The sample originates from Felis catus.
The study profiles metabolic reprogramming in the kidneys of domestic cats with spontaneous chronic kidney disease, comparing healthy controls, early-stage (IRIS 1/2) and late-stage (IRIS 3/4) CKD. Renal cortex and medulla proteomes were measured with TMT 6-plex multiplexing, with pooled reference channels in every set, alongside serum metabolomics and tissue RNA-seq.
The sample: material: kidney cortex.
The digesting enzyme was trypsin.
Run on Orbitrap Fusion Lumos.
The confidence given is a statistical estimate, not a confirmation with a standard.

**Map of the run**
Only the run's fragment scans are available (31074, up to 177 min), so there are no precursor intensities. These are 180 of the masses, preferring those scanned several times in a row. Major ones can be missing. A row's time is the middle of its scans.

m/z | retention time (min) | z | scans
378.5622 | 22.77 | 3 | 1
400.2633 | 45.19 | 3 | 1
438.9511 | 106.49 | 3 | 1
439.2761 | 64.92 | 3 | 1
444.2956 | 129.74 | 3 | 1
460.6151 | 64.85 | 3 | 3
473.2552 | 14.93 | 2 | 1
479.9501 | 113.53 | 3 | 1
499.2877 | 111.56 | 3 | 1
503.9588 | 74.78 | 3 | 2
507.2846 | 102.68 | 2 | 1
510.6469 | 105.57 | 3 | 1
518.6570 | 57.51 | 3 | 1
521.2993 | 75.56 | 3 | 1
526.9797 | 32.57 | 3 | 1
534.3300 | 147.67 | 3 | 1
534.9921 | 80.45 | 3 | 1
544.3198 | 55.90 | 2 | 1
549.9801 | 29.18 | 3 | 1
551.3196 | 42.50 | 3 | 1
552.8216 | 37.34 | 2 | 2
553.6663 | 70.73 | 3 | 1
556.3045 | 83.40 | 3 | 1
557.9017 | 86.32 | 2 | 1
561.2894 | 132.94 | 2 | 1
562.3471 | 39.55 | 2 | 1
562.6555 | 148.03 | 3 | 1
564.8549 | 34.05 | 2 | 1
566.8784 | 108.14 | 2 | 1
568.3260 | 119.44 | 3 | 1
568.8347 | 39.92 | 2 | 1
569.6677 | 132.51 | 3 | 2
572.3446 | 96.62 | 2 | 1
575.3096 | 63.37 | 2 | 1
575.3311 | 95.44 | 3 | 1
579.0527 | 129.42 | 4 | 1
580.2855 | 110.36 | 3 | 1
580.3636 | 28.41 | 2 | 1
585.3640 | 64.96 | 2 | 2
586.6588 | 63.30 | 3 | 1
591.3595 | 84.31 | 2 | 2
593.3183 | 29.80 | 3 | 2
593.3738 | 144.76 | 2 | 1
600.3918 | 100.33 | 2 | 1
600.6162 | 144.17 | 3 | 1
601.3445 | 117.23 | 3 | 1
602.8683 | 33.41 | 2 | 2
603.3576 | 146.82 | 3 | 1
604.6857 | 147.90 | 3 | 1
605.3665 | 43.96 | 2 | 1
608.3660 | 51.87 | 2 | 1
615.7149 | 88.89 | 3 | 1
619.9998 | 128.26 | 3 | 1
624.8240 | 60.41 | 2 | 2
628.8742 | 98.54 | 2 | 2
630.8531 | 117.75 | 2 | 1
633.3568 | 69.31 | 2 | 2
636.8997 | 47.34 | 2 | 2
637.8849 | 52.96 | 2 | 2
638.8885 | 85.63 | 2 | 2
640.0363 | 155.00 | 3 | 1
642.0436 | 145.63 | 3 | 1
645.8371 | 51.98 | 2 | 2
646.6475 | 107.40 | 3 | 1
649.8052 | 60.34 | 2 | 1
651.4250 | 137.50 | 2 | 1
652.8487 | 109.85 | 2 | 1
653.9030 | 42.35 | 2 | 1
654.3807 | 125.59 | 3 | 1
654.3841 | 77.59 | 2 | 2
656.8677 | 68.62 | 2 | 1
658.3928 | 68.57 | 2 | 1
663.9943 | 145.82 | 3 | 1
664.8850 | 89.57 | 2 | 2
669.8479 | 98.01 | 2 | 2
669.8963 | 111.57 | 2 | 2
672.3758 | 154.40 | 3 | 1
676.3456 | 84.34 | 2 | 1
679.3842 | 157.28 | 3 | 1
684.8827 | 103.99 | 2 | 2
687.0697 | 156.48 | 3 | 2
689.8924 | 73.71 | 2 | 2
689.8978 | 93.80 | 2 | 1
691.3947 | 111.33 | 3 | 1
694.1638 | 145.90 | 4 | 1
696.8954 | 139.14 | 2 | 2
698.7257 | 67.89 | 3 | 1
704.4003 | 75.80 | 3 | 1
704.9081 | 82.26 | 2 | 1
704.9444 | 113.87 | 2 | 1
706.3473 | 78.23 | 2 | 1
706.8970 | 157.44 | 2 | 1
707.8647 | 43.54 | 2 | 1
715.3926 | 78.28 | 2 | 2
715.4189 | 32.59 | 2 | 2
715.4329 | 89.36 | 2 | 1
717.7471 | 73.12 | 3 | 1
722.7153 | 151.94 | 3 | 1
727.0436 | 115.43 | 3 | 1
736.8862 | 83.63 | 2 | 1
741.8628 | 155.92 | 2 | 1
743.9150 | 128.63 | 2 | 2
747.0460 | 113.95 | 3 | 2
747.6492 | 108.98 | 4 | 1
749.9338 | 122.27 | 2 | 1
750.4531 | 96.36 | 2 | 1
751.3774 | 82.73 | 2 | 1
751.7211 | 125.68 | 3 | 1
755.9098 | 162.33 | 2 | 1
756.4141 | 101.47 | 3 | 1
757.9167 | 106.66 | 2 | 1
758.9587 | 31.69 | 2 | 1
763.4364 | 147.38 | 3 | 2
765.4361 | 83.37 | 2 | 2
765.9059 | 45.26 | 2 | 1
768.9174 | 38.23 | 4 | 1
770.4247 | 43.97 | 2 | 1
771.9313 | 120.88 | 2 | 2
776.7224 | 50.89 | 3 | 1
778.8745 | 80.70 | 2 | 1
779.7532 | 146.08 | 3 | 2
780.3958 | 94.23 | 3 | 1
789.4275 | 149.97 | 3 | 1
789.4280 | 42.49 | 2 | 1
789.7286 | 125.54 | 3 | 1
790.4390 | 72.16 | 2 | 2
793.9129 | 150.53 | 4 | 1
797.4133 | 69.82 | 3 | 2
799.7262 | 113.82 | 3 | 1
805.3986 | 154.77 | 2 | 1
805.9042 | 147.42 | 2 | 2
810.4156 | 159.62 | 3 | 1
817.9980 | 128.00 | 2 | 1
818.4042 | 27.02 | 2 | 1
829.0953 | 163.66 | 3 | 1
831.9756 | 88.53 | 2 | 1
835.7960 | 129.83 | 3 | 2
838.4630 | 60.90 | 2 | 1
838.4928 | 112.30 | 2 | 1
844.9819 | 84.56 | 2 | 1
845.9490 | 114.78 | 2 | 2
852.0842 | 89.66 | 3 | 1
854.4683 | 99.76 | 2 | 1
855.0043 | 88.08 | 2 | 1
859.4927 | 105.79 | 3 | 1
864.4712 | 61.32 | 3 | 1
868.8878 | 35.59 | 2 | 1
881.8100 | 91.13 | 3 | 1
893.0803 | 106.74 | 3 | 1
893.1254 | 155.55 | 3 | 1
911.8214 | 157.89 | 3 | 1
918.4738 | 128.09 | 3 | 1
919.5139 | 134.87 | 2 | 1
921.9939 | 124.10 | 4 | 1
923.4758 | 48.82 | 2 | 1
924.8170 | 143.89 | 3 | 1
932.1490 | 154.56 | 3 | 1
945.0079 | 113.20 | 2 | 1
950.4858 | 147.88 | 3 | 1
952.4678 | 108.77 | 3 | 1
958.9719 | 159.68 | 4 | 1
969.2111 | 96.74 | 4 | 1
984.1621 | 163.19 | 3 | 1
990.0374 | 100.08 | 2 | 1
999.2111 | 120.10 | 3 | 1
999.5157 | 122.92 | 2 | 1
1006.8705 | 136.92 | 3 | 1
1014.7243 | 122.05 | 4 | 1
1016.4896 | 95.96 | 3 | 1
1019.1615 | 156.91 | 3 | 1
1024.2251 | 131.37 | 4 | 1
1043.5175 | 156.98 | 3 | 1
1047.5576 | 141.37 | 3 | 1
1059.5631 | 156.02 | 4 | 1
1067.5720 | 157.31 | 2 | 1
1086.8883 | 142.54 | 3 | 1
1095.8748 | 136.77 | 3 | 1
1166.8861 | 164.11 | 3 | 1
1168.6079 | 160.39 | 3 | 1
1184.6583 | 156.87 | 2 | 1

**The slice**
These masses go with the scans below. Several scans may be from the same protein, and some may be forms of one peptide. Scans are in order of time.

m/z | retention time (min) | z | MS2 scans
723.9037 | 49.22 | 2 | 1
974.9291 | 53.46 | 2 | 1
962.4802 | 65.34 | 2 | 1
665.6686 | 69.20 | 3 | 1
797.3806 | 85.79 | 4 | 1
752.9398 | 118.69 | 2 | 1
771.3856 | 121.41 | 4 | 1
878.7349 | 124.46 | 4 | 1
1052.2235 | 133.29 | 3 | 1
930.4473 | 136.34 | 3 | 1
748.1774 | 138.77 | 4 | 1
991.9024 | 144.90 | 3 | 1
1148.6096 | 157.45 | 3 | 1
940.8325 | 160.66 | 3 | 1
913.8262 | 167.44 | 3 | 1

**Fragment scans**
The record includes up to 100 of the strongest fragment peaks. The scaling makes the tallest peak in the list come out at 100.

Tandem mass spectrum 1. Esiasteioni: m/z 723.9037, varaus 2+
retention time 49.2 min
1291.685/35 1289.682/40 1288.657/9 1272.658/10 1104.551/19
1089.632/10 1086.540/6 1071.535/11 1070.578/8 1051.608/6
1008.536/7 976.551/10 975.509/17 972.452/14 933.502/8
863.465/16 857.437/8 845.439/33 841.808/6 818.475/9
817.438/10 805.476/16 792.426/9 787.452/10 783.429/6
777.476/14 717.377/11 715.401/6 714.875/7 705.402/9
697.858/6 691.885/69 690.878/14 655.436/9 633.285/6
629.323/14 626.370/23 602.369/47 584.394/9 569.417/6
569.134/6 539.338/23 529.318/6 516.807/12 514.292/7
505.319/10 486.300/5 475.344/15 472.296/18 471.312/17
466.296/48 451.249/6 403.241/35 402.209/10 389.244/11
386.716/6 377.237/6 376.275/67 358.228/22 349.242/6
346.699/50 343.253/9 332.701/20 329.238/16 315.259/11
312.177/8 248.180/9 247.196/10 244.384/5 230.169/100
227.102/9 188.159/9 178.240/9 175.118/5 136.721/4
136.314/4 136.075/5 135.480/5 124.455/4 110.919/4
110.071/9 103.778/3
Candidate peptides:
1. (+229.16)-FHDIDDVK(+229.16) (confidence 0.99)
From: inorganic diphosphatase (PPA2, A0ABI7ZF46)
Explained peaks:
imm. H	110.071
whole tag	230.169
a1	349.242
y1	376.275
b1	377.237
y2	475.344
a2	486.300
b2	514.292
b3	629.323
y4	705.402
p-NH3²⁺	715.401
y5	818.475
b5	857.437
y6	933.502
b6	972.452
y7	1070.578
b7	1071.535

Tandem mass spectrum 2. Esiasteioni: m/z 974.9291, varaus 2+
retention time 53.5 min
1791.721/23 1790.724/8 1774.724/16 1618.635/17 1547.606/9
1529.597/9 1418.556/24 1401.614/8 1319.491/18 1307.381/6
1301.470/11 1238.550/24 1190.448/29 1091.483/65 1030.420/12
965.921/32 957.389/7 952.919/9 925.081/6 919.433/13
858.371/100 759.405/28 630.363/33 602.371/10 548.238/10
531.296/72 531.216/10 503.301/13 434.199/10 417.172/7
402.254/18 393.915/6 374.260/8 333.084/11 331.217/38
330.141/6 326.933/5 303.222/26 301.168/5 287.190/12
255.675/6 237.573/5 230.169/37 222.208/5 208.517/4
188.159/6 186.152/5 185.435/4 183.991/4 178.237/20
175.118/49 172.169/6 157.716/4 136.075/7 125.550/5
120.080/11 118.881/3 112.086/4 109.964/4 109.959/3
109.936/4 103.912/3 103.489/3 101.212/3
Candidate peptides:
1. (+229.16)-TAEVEC(+57.02)GDFYNSGDR (confidence 0.99)
From: medium-chain acyl-CoA ligase (ACSM1, A0ABI7Z394)
Explained peaks:
imm. R-NH3	112.086
imm. F	120.080
imm. Y	136.075
y1	175.118
whole tag	230.169
a1	303.222
y3-NH3	330.141
b1	331.217
C(+57.02)GD internal	333.084
a2	374.260
b2	402.254
y4-NH3	417.172
y4	434.199
a3	503.301
y5-NH3	531.216
b3	531.296
y5	548.238
a4	602.371
b4	630.363
b5	759.405
y7	858.371
b6	919.433
p-H2O²⁺	965.921
y9	1030.420
b8	1091.483
y10	1190.448
b9	1238.550
y11-H2O	1301.470
y11	1319.491
b10	1401.614
y12	1418.556
y13-H2O	1529.597
y13	1547.606
y14	1618.635
b14	1774.724

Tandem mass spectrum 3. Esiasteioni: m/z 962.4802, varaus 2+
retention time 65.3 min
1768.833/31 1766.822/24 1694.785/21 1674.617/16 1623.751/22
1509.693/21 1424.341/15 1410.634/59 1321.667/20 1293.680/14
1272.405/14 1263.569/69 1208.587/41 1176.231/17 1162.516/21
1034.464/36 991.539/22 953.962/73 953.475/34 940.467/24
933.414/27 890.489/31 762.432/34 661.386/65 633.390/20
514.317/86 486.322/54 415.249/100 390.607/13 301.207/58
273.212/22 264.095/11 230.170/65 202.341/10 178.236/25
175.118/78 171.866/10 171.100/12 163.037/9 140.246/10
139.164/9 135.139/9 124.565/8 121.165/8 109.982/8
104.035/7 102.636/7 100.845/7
Candidate peptides:
1. (+229.16)-ANVFTQTC(+57.02)GLQQGDR (confidence 0.99)
From: medium-chain acyl-CoA ligase (ACSM1, A0ABI7Z394)
Explained peaks:
y1	175.118
whole tag	230.170
a1	273.212
b1	301.207
b2	415.249
a3	486.322
b3	514.317
a4	633.390
b4	661.386
b5	762.432
b6	890.489
y8	933.414
p-H2O²⁺	953.475
p-NH3²⁺	953.962
b7	991.539
y9	1034.464
y10	1162.516
b9	1208.587
y11	1263.569
a10	1293.680
b10	1321.667
y12	1410.634
y13	1509.693
y14	1623.751

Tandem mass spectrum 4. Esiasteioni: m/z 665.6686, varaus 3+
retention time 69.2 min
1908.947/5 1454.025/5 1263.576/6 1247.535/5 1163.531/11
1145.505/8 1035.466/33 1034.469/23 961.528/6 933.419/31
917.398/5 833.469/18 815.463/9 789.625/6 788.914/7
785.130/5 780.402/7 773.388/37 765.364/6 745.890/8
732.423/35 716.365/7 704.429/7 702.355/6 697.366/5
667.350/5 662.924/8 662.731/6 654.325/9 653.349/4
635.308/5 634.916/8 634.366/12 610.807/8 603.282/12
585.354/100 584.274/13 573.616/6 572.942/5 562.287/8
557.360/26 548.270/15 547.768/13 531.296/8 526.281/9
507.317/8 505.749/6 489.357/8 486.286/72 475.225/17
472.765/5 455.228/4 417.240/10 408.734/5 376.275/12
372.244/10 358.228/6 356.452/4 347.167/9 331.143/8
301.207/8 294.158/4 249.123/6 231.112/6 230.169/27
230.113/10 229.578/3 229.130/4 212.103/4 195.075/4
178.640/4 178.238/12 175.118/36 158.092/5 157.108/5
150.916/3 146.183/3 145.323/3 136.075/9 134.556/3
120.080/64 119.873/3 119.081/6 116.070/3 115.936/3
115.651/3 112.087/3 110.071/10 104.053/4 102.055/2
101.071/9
Relative to scan 3, the neutral mass is about 71.04 Da heavier. Recurring here: that scan's b1, y1, y8, y9 and y11. Moved by the same mass: that scan's b2 to 486.286 (b3 here), b3 to 585.354 (b4 here), b4 to 732.423 (b5 here), b5 to 833.469 (b6 here), b6 to 961.528 (b7 here).
Candidate peptides:
1. (+229.16)-AANVFTQTC(+57.02)GLQQGDR (confidence 0.99)
From: medium-chain acyl-CoA ligase (ACSM1, A0ABI7Z394)
Explained peaks:
imm. Q	101.071
imm. R-NH3	112.087
imm. F	120.080
y1-H2O	157.108
y1-NH3	158.092
y1	175.118
TQ-H2O internal	212.103
TQ internal	230.113
whole tag	230.169
FT-H2O internal	231.112
FT internal	249.123
b1	301.207
C(+57.02)GL internal	331.143
y3	347.167
b2	372.244
y4	475.225
b3	486.286
a4	557.360
b4	585.354
y5	603.282
a5	704.429
y6	716.365
b5	732.423
y7	773.388
b6-H2O	815.463
b6	833.469
y8	933.419
b7	961.528
y9	1034.469
y10-NH3	1145.505
y11	1263.576

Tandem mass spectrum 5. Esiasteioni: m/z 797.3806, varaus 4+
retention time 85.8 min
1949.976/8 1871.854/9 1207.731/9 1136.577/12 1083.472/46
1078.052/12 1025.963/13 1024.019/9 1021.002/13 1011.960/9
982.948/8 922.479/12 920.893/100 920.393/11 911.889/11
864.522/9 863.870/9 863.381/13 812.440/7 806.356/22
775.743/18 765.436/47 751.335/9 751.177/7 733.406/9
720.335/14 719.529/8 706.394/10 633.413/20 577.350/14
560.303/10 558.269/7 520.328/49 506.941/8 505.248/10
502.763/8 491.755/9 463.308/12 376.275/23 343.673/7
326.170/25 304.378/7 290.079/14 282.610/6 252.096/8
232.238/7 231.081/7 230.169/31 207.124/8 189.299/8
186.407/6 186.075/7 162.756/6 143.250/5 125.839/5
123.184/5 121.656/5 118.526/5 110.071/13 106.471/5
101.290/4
Candidate peptides:
1. (+229.16)-K(+229.16)DNSTDC(+57.02)C(+57.02)GDNDPIDVC(+57.02)EIGSK(+229.16) (confidence 0.99)
From: inorganic diphosphatase (PPA2, A0ABI7ZF46)
Explained peaks:
whole tag	230.169
C(+57.02)E internal	290.079
DPI internal	326.170
y1	376.275
y2	463.308
y7-NH3²⁺	502.763
y3	520.328
b6²⁺	560.303
y4	633.413
b8²⁺	720.335
b10²⁺	806.356
b11²⁺	863.381
b12-H2O²⁺	911.889
b12²⁺	920.893
y6	922.479
b14²⁺	1025.963
b15²⁺	1083.472
y8	1136.577

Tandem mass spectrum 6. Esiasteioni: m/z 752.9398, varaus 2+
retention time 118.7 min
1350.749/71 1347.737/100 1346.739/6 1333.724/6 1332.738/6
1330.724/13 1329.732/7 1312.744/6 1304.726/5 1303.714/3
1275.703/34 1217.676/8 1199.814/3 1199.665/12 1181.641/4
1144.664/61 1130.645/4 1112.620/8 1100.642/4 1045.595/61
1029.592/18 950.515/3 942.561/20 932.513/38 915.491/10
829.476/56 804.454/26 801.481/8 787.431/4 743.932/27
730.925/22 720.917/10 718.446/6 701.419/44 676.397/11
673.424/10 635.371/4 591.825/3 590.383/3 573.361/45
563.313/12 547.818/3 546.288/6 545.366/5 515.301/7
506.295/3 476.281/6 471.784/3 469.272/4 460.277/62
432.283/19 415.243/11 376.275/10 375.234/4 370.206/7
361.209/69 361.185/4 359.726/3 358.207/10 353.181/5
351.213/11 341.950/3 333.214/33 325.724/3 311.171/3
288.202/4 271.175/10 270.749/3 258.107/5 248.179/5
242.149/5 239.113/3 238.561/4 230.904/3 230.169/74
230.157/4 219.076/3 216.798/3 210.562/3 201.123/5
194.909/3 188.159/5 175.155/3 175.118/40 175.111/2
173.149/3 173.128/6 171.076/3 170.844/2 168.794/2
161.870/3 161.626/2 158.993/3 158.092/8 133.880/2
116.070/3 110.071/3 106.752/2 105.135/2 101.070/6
Candidate peptides:
1. (+229.16)-MVLQQISTSLR (confidence 0.99)
From: medium-chain acyl-CoA ligase (ACSM1, A0ABI7Z394)
Explained peaks:
imm. Q	101.070
y1-NH3	158.092
IS-CO internal	173.128
y1	175.118
IS internal	201.123
whole tag	230.169
LQ internal	242.149
y2-NH3	271.175
y2	288.202
a1	333.214
y3-NH3	358.207
b1	361.209
LQQ internal	370.206
y3	375.234
a2	432.283
b2	460.277
VLQQ internal	469.272
y4	476.281
a3	545.366
y5-NH3	546.288
y5	563.313
b3	573.361
a4	673.424
y6	676.397
b4	701.419
p-H2O²⁺	743.932
y7-NH3	787.431
a5	801.481
y7	804.454
b5	829.476
y8-NH3	915.491
y8	932.513
b6	942.561
b7	1029.592
y9	1045.595
b8-H2O	1112.620
b8	1130.645
y10	1144.664
b9-H2O	1199.665
b9	1217.676
b10-H2O	1312.744

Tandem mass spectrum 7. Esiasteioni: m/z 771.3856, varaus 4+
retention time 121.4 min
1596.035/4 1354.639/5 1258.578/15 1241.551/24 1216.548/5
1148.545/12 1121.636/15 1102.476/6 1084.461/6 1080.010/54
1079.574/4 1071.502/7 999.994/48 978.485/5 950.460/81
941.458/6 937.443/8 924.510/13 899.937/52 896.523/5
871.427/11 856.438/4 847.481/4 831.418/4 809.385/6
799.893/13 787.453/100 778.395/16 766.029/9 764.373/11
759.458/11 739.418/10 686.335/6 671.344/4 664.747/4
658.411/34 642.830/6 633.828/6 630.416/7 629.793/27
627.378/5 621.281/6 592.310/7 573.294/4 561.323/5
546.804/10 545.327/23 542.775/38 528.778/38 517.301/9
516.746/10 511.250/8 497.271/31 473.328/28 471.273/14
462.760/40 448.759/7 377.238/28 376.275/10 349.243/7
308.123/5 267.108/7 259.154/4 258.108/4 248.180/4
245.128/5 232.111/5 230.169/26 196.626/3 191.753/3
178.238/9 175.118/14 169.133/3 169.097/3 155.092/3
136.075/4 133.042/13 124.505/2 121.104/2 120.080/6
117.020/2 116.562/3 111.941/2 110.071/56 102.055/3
Candidate peptides:
1. (+229.16)-FPALEHC(+57.02)VTGGEALLPEEQEEWRR (confidence 0.99)
From: medium-chain acyl-CoA ligase (ACSM1, A0ABI7Z394)
Explained peaks:
imm. E	102.055
imm. H	110.071
imm. F	120.080
imm. C(cam)	133.042
PA internal	169.097
y1	175.118
whole tag	230.169
EQ internal	258.108
y3²⁺	259.154
EH internal	267.108
a1	349.243
b1	377.238
b6²⁺	462.760
y7²⁺	516.746
y3	517.301
b7²⁺	542.775
b3	545.327
b8²⁺	592.310
y9-NH3²⁺	621.281
y9²⁺	629.793
a4	630.416
b9-H2O²⁺	633.828
b9²⁺	642.830
b4	658.411
b10²⁺	671.344
y10²⁺	686.335
a5	759.458
b12²⁺	764.373
y19³⁺	766.029
y12²⁺	778.395
b5	787.453
b13²⁺	799.893
b14²⁺	856.438
y14²⁺	871.427
a6	896.523
y15²⁺	899.937
b6	924.510
y16-H2O²⁺	941.458
y16²⁺	950.460
y17²⁺	999.994
y18-NH3²⁺	1071.502
y18²⁺	1080.010
y19²⁺	1148.545
y9-NH3	1241.551
y9	1258.578
y10-NH3	1354.639

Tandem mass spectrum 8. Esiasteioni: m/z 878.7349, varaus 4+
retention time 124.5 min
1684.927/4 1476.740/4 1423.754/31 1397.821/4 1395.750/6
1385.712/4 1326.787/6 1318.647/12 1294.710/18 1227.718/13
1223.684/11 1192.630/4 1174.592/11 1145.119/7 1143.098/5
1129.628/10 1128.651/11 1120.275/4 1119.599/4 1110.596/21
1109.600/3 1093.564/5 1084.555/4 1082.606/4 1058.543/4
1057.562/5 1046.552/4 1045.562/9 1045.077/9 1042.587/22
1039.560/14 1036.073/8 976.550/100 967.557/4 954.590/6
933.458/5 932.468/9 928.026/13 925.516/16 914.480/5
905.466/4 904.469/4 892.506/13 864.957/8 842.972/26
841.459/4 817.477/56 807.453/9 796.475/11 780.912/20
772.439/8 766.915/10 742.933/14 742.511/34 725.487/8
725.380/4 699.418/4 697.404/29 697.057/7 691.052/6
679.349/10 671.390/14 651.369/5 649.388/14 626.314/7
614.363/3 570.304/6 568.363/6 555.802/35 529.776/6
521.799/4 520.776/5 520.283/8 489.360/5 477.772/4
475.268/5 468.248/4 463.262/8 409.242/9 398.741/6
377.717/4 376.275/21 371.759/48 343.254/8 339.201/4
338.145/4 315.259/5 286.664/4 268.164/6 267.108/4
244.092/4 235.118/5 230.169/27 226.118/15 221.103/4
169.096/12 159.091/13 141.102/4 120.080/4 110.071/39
Candidate peptides:
1. (+229.16)-IGPAEVENALAEHPAVAESAVVSSPDPIRK(+229.16) (confidence 0.98)
From: medium-chain acyl-CoA ligase (ACSM1, A0ABI7Z394)
Explained peaks:
imm. H	110.071
PA-CO internal	141.102
PA internal	169.096
GPA internal	226.118
whole tag	230.169
HP internal	235.118
EN internal	244.092
EH internal	267.108
PAV internal	268.164
a1	315.259
AEH internal	338.145
PAVA internal	339.201
b1	343.254
y4²⁺	371.759
y1	376.275
b4	568.363
y9²⁺	614.363
y17³⁺	651.369
y18³⁺	697.057
b5	697.404
y11²⁺	699.418
y4-NH3	725.487
y4	742.511
y12²⁺	742.933
b13²⁺	780.912
b6	796.475
y13²⁺	807.453
y14²⁺	842.972
b15²⁺	864.957
y15²⁺	892.506
b7	925.516
y16²⁺	928.026
y6	954.590
y17²⁺	976.550
y18-H2O²⁺	1036.073
b8	1039.560
y18²⁺	1045.077
a9	1082.606
b20-H2O²⁺	1084.555
b20²⁺	1093.564
y19²⁺	1109.600
b9	1110.596
y8	1128.651
b21²⁺	1143.098
y20²⁺	1145.119
b22²⁺	1192.630
b10	1223.684
y9	1227.718
b11	1294.710
y10	1326.787
b26²⁺	1385.712
y11	1397.821
b12	1423.754
y14	1684.927

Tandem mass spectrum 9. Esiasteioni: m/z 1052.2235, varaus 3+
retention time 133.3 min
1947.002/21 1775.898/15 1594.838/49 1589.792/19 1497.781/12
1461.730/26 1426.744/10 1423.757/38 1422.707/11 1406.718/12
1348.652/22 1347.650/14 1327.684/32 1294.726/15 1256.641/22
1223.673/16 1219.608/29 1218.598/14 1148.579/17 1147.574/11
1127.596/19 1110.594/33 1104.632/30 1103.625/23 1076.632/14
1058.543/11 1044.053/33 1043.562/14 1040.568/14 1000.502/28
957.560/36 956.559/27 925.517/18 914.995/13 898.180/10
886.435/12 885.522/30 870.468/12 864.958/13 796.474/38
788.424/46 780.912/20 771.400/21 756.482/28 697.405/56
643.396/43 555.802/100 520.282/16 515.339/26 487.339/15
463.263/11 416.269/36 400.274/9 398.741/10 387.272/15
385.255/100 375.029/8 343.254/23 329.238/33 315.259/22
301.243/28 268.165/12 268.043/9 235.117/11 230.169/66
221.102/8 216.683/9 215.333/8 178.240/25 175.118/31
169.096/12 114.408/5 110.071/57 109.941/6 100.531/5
Relative to scan 8, the neutral mass is about 357.26 Da lighter. Shared peaks include scan 8's b6, b7, b9, b10, b11, b12, b13²⁺ and b15²⁺. Moved by the same mass: scan 8's y4 to 385.255 (y3 here), y8 to 771.400 (y7 here), y9 to 870.468 (y8 here), y11 to 1040.568 (y10 here), y14 to 1327.684 (y13 here).
Candidate peptides:
1. (+229.16)-IGPAEVENALAEHPAVAESAVVSSPDPIR (confidence 0.99)
From: medium-chain acyl-CoA ligase (ACSM1, A0ABI7Z394)
Explained peaks:
imm. H	110.071
PA internal	169.096
y1	175.118
whole tag	230.169
HP internal	235.117
PAV internal	268.165
a1	315.259
b1	343.254
y3	385.255
b2	400.274
b5	697.405
y7	771.400
b13²⁺	780.912
b6	796.474
b15²⁺	864.958
y8	870.468
b7	925.517
y10	1040.568
y21²⁺	1058.543
b9	1110.594
y11	1127.596
b10	1223.673
y12	1256.641
b11	1294.726
y13	1327.684
y28²⁺	1406.718
b12	1423.757
y14	1426.744
y15	1497.781
y16	1594.838
Likely also present: (+229.16)-VSVQLEAFPDNSAELVR (2+), giving y3 387.272, b2 416.269, b3 515.339, b4 643.396, b5 756.482, y7 788.424, b6 885.522, b7 956.559, y9 1000.502, b8 1103.625, y10 1147.574, y12 1347.650

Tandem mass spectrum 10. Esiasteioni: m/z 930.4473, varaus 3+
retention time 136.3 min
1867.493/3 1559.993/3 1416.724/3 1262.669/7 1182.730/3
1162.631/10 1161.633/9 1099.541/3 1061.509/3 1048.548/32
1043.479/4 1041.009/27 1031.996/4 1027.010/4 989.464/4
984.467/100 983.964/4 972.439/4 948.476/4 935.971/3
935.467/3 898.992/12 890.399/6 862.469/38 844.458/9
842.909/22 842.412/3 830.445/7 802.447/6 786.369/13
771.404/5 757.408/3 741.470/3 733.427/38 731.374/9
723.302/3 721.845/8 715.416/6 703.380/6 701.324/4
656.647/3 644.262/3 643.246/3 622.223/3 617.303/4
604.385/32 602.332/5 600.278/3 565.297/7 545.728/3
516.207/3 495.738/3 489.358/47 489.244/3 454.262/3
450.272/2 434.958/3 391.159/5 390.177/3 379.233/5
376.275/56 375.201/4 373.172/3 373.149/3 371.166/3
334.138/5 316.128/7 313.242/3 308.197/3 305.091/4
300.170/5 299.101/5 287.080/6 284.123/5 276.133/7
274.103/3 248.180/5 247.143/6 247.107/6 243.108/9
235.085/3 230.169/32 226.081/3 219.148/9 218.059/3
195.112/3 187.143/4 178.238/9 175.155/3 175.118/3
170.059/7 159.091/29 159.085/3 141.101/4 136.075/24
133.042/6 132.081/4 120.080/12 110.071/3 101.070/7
Candidate peptides:
1. VFQNQTGDVAC(+57.02)GSYTLWEEDLK(+229.16) (confidence 0.99)
From: Glucosylceramidase beta 3 (gene/pseudogene) (GBA3, A0ABI7ZGT9)
Explained peaks:
imm. Q	101.070
imm. F	120.080
imm. C(cam)	133.042
imm. Y	136.075
imm. W	159.091
C(+57.02)G internal	218.059
a2	219.148
whole tag	230.169
QN internal	243.108
b2	247.143
TGD internal	274.103
FQ internal	276.133
C(+57.02)GS-H2O internal	287.080
LW internal	300.170
C(+57.02)GS internal	305.091
WE internal	316.128
QNQ internal	371.166
TGDV internal	373.172
b3	375.201
y1	376.275
FQN internal	390.177
b4	489.244
y2	489.358
b5-NH3	600.278
y3	604.385
b5	617.303
b6-NH3	701.324
y4-H2O	715.416
y4	733.427
y5-H2O	844.458
y5	862.469
b8	890.399
b9-NH3	972.439
b9	989.464
b10-NH3	1043.479
y6	1048.548
y7	1161.633
y7+i	1162.631
y8	1262.669

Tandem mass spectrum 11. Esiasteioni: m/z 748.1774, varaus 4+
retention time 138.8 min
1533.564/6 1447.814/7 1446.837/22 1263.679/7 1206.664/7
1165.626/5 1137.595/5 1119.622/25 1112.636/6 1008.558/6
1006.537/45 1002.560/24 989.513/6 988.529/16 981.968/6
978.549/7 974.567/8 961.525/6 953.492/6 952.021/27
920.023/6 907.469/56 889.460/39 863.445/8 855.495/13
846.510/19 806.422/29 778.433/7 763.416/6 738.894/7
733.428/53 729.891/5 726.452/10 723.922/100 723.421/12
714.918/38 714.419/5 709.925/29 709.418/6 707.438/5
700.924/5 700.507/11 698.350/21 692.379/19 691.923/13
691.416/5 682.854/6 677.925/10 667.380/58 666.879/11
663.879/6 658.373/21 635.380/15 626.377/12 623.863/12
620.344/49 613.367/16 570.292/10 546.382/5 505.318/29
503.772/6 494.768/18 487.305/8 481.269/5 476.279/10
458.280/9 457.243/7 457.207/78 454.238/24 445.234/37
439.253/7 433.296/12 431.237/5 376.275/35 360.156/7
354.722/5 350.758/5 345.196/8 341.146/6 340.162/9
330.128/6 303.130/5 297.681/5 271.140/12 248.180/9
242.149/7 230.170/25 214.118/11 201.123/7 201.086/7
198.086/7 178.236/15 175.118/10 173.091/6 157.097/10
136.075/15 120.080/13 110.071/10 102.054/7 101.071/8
Candidate peptides:
1. (+229.16)-IK(+229.16)PGSM(+15.99)GTSIPPFDIQIIDEK(+229.16) (confidence 0.99)
From: medium-chain acyl-CoA ligase (ACSM1, A0ABI7Z394)
Explained peaks:
imm. Q	101.071
imm. E	102.054
imm. F	120.080
whole tag	230.170
b2²⁺	350.758
PFD internal	360.156
y1	376.275
PPFD internal	457.207
y2-H2O	487.305
y2	505.318
PPFDI internal	570.292
y3	620.344
b8²⁺	623.863
b9-H2O²⁺	658.373
b9²⁺	667.380
PPFDIQ internal	698.350
b2	700.507
b10-H2O²⁺	714.918
b10²⁺	723.922
y4	733.428
y5	846.510
b14²⁺	952.021
y6	974.567
b15²⁺	1008.558
b10	1446.837

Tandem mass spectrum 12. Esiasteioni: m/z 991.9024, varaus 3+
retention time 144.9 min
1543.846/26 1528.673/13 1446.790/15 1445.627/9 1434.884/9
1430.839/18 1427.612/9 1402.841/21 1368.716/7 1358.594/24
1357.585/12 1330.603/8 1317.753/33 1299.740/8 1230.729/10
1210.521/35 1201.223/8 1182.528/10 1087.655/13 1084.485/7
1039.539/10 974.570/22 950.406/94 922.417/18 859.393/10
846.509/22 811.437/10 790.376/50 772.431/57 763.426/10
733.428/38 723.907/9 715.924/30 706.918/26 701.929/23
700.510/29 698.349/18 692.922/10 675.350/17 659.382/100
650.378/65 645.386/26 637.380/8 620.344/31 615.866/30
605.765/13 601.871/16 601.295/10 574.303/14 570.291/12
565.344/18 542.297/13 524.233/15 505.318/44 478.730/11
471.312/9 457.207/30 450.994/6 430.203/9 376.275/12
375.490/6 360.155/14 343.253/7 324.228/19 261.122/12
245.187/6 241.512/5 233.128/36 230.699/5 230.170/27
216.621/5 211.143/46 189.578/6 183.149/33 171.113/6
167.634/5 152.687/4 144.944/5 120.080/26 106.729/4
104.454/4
Relative to scan 11, the neutral mass is about 16.00 Da lighter. Shared peaks include that scan's b2, y1, y2, y3, y4, y5 and y6. Shifted by that mass, divided by the ion's charge: that scan's b8²⁺ to 615.866, b9²⁺ to 659.382, b10 to 1430.839, b10²⁺ to 715.924.
Candidate peptides:
1. (+229.16)-IK(+229.16)PGSMGTSIPPFDIQIIDEK(+229.16) (confidence 0.99)
From: medium-chain acyl-CoA ligase (ACSM1, A0ABI7Z394)
Explained peaks:
imm. F	120.080
IP-CO internal	183.149
IP internal	211.143
whole tag	230.170
b1	343.253
PFD internal	360.155
y1	376.275
PPFD internal	457.207
b5²⁺	471.312
y2	505.318
b7²⁺	565.344
PPFDI internal	570.291
PFDIQ internal	601.295
b8²⁺	615.866
y3	620.344
b9-H2O²⁺	650.378
b9²⁺	659.382
PPFDIQ internal	698.349
b2	700.510
b10-H2O²⁺	706.918
b10²⁺	715.924
y10²⁺	723.907
y4	733.428
y11-H2O²⁺	763.426
y11²⁺	772.431
y5	846.509
y6	974.570
y7	1087.655
b8	1230.729
b9	1317.753
a10	1402.841
b10	1430.839
y10	1446.790
y11	1543.846

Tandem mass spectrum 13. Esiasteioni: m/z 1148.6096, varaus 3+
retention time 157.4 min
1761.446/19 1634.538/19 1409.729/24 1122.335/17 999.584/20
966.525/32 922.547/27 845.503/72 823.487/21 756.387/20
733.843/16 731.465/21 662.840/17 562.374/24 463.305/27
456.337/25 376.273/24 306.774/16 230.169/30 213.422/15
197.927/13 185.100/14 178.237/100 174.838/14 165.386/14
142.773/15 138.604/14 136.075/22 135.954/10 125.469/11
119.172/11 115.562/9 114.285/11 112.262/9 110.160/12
Candidate peptides:
1. (+229.16)-IIQFNPGPDQYFTLGLPTGSTPIGC(+57.02)YK(+229.16) as its M+1 isotope (confidence 0.90)
From: Glucosamine-6-phosphate isomerase (GNPDA1, A0ABI8AI95)
Explained peaks:
imm. Y	136.075
whole tag	230.169
y1	376.273
b2	456.337
b4	731.465
y4	756.387
b5	845.503
y6	966.525
b7	999.584
y11	1409.729

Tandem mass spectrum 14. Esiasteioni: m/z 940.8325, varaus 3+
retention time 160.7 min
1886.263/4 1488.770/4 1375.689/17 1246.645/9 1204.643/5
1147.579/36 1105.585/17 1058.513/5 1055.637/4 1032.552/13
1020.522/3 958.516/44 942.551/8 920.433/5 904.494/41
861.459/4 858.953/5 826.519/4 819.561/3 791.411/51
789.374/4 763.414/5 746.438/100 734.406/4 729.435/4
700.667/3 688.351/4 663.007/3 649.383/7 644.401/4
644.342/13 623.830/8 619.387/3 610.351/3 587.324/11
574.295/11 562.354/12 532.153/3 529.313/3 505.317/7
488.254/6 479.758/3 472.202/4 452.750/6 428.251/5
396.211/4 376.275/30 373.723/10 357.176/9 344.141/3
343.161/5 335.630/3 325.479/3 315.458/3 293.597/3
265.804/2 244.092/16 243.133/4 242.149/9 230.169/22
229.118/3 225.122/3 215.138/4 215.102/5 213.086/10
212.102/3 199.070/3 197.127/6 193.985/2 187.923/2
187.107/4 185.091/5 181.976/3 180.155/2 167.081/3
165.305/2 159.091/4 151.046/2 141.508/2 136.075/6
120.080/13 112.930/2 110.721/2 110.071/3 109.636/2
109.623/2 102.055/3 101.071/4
Candidate peptides:
1. (+229.16)-EEVGFLQDVELQVFPDPSWK(+229.16) (confidence 0.99)
From: Glucosylceramidase beta 3 (gene/pseudogene) (GBA3, A0ABI7ZGT9)
Explained peaks:
imm. Q	101.071
imm. E	102.055
imm. F	120.080
imm. W	159.091
PS-H2O internal	167.081
PS internal	185.091
DV-CO internal	187.107
PD internal	213.086
DV internal	215.102
EL-CO internal	215.138
EL-H2O internal	225.122
EV internal	229.118
whole tag	230.169
LQ internal	242.149
EL internal	243.133
QD internal	244.092
QDV internal	343.161
DVE internal	344.141
LQD internal	357.176
y4²⁺	373.723
y1	376.275
QDVE internal	472.202
y6²⁺	479.758
b2	488.254
y2	562.354
b3	587.324
b4	644.342
y3	649.383
y4	746.438
a5	763.414
b5	791.411
y5	861.459
b6	904.494
y6	958.516
b7	1032.552
y7	1105.585
b8	1147.579
y8	1204.643
b9	1246.645
b10	1375.689
b11	1488.770

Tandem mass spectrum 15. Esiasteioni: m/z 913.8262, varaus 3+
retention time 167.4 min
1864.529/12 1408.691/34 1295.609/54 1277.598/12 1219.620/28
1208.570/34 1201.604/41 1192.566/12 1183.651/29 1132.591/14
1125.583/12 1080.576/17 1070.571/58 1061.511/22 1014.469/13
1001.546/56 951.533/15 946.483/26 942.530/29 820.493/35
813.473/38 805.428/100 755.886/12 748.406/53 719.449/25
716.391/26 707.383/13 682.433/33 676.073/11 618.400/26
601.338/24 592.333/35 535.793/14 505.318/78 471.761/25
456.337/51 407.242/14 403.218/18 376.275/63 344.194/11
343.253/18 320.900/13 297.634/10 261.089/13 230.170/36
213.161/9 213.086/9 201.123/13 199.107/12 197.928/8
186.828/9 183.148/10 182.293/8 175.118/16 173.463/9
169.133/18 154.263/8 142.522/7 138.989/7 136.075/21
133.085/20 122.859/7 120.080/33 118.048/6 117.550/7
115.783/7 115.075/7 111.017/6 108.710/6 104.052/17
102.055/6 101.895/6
Candidate peptides:
1. (+229.16)-LIPEMEQIFTEVEMTTLEK(+229.16) (confidence 0.99)
From: Hypoxia up-regulated protein 1 (HYOU1, A0ABI7ZPE1)
Explained peaks:
imm. E	102.055
imm. M	104.052
imm. F	120.080
whole tag	230.170
b1	343.253
y1	376.275
b2	456.337
y2	505.318
y3	618.400
b4	682.433
y4	719.449
b5	813.473
y5	820.493
y6	951.533
b7	1070.571
y7	1080.576
b8	1183.651

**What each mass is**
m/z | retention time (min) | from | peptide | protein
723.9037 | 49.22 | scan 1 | (+229.16)-FHDIDDVK(+229.16) | PPA2
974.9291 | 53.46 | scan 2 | (+229.16)-TAEVEC(+57.02)GDFYNSGDR | ACSM1
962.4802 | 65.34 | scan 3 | (+229.16)-ANVFTQTC(+57.02)GLQQGDR | ACSM1
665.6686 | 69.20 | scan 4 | (+229.16)-AANVFTQTC(+57.02)GLQQGDR | ACSM1
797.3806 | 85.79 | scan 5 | (+229.16)-K(+229.16)DNSTDC(+57.02)C(+57.02)GDNDPIDVC(+57.02)EIGSK(+229.16) | PPA2
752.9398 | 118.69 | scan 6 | (+229.16)-MVLQQISTSLR | ACSM1
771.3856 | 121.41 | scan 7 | (+229.16)-FPALEHC(+57.02)VTGGEALLPEEQEEWRR | ACSM1
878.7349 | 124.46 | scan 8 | (+229.16)-IGPAEVENALAEHPAVAESAVVSSPDPIRK(+229.16) | ACSM1
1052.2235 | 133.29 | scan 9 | (+229.16)-IGPAEVENALAEHPAVAESAVVSSPDPIR | ACSM1
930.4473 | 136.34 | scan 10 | VFQNQTGDVAC(+57.02)GSYTLWEEDLK(+229.16) | GBA3
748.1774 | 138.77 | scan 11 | (+229.16)-IK(+229.16)PGSM(+15.99)GTSIPPFDIQIIDEK(+229.16) | ACSM1
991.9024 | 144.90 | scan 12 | (+229.16)-IK(+229.16)PGSMGTSIPPFDIQIIDEK(+229.16) | ACSM1
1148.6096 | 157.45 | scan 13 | (+229.16)-IIQFNPGPDQYFTLGLPTGSTPIGC(+57.02)YK(+229.16) as its M+1 isotope | GNPDA1
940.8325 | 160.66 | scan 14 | (+229.16)-EEVGFLQDVELQVFPDPSWK(+229.16) | GBA3
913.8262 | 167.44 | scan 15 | (+229.16)-LIPEMEQIFTEVEMTTLEK(+229.16) | HYOU1

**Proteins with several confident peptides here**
- Scans 1 and 5: 2 peptides of inorganic diphosphatase (PPA2, A0ABI7ZF46). These scans cover residues 161-182 and 223-230 of its 342 residues.
- Scans 2, 3, 4, 6, 7, 8, 9, 11 and 12: 8 peptides of medium-chain acyl-CoA ligase (ACSM1, A0ABI7Z394). These scans cover residues 98-113, 323-357, 384-404, 439-453 and 479-508 of its 577 residues.
- Scans 10 and 14: 2 peptides of Glucosylceramidase beta 3 (gene/pseudogene) (GBA3, A0ABI7ZGT9). These scans cover residues 43-64 and 322-341 of its 469 residues.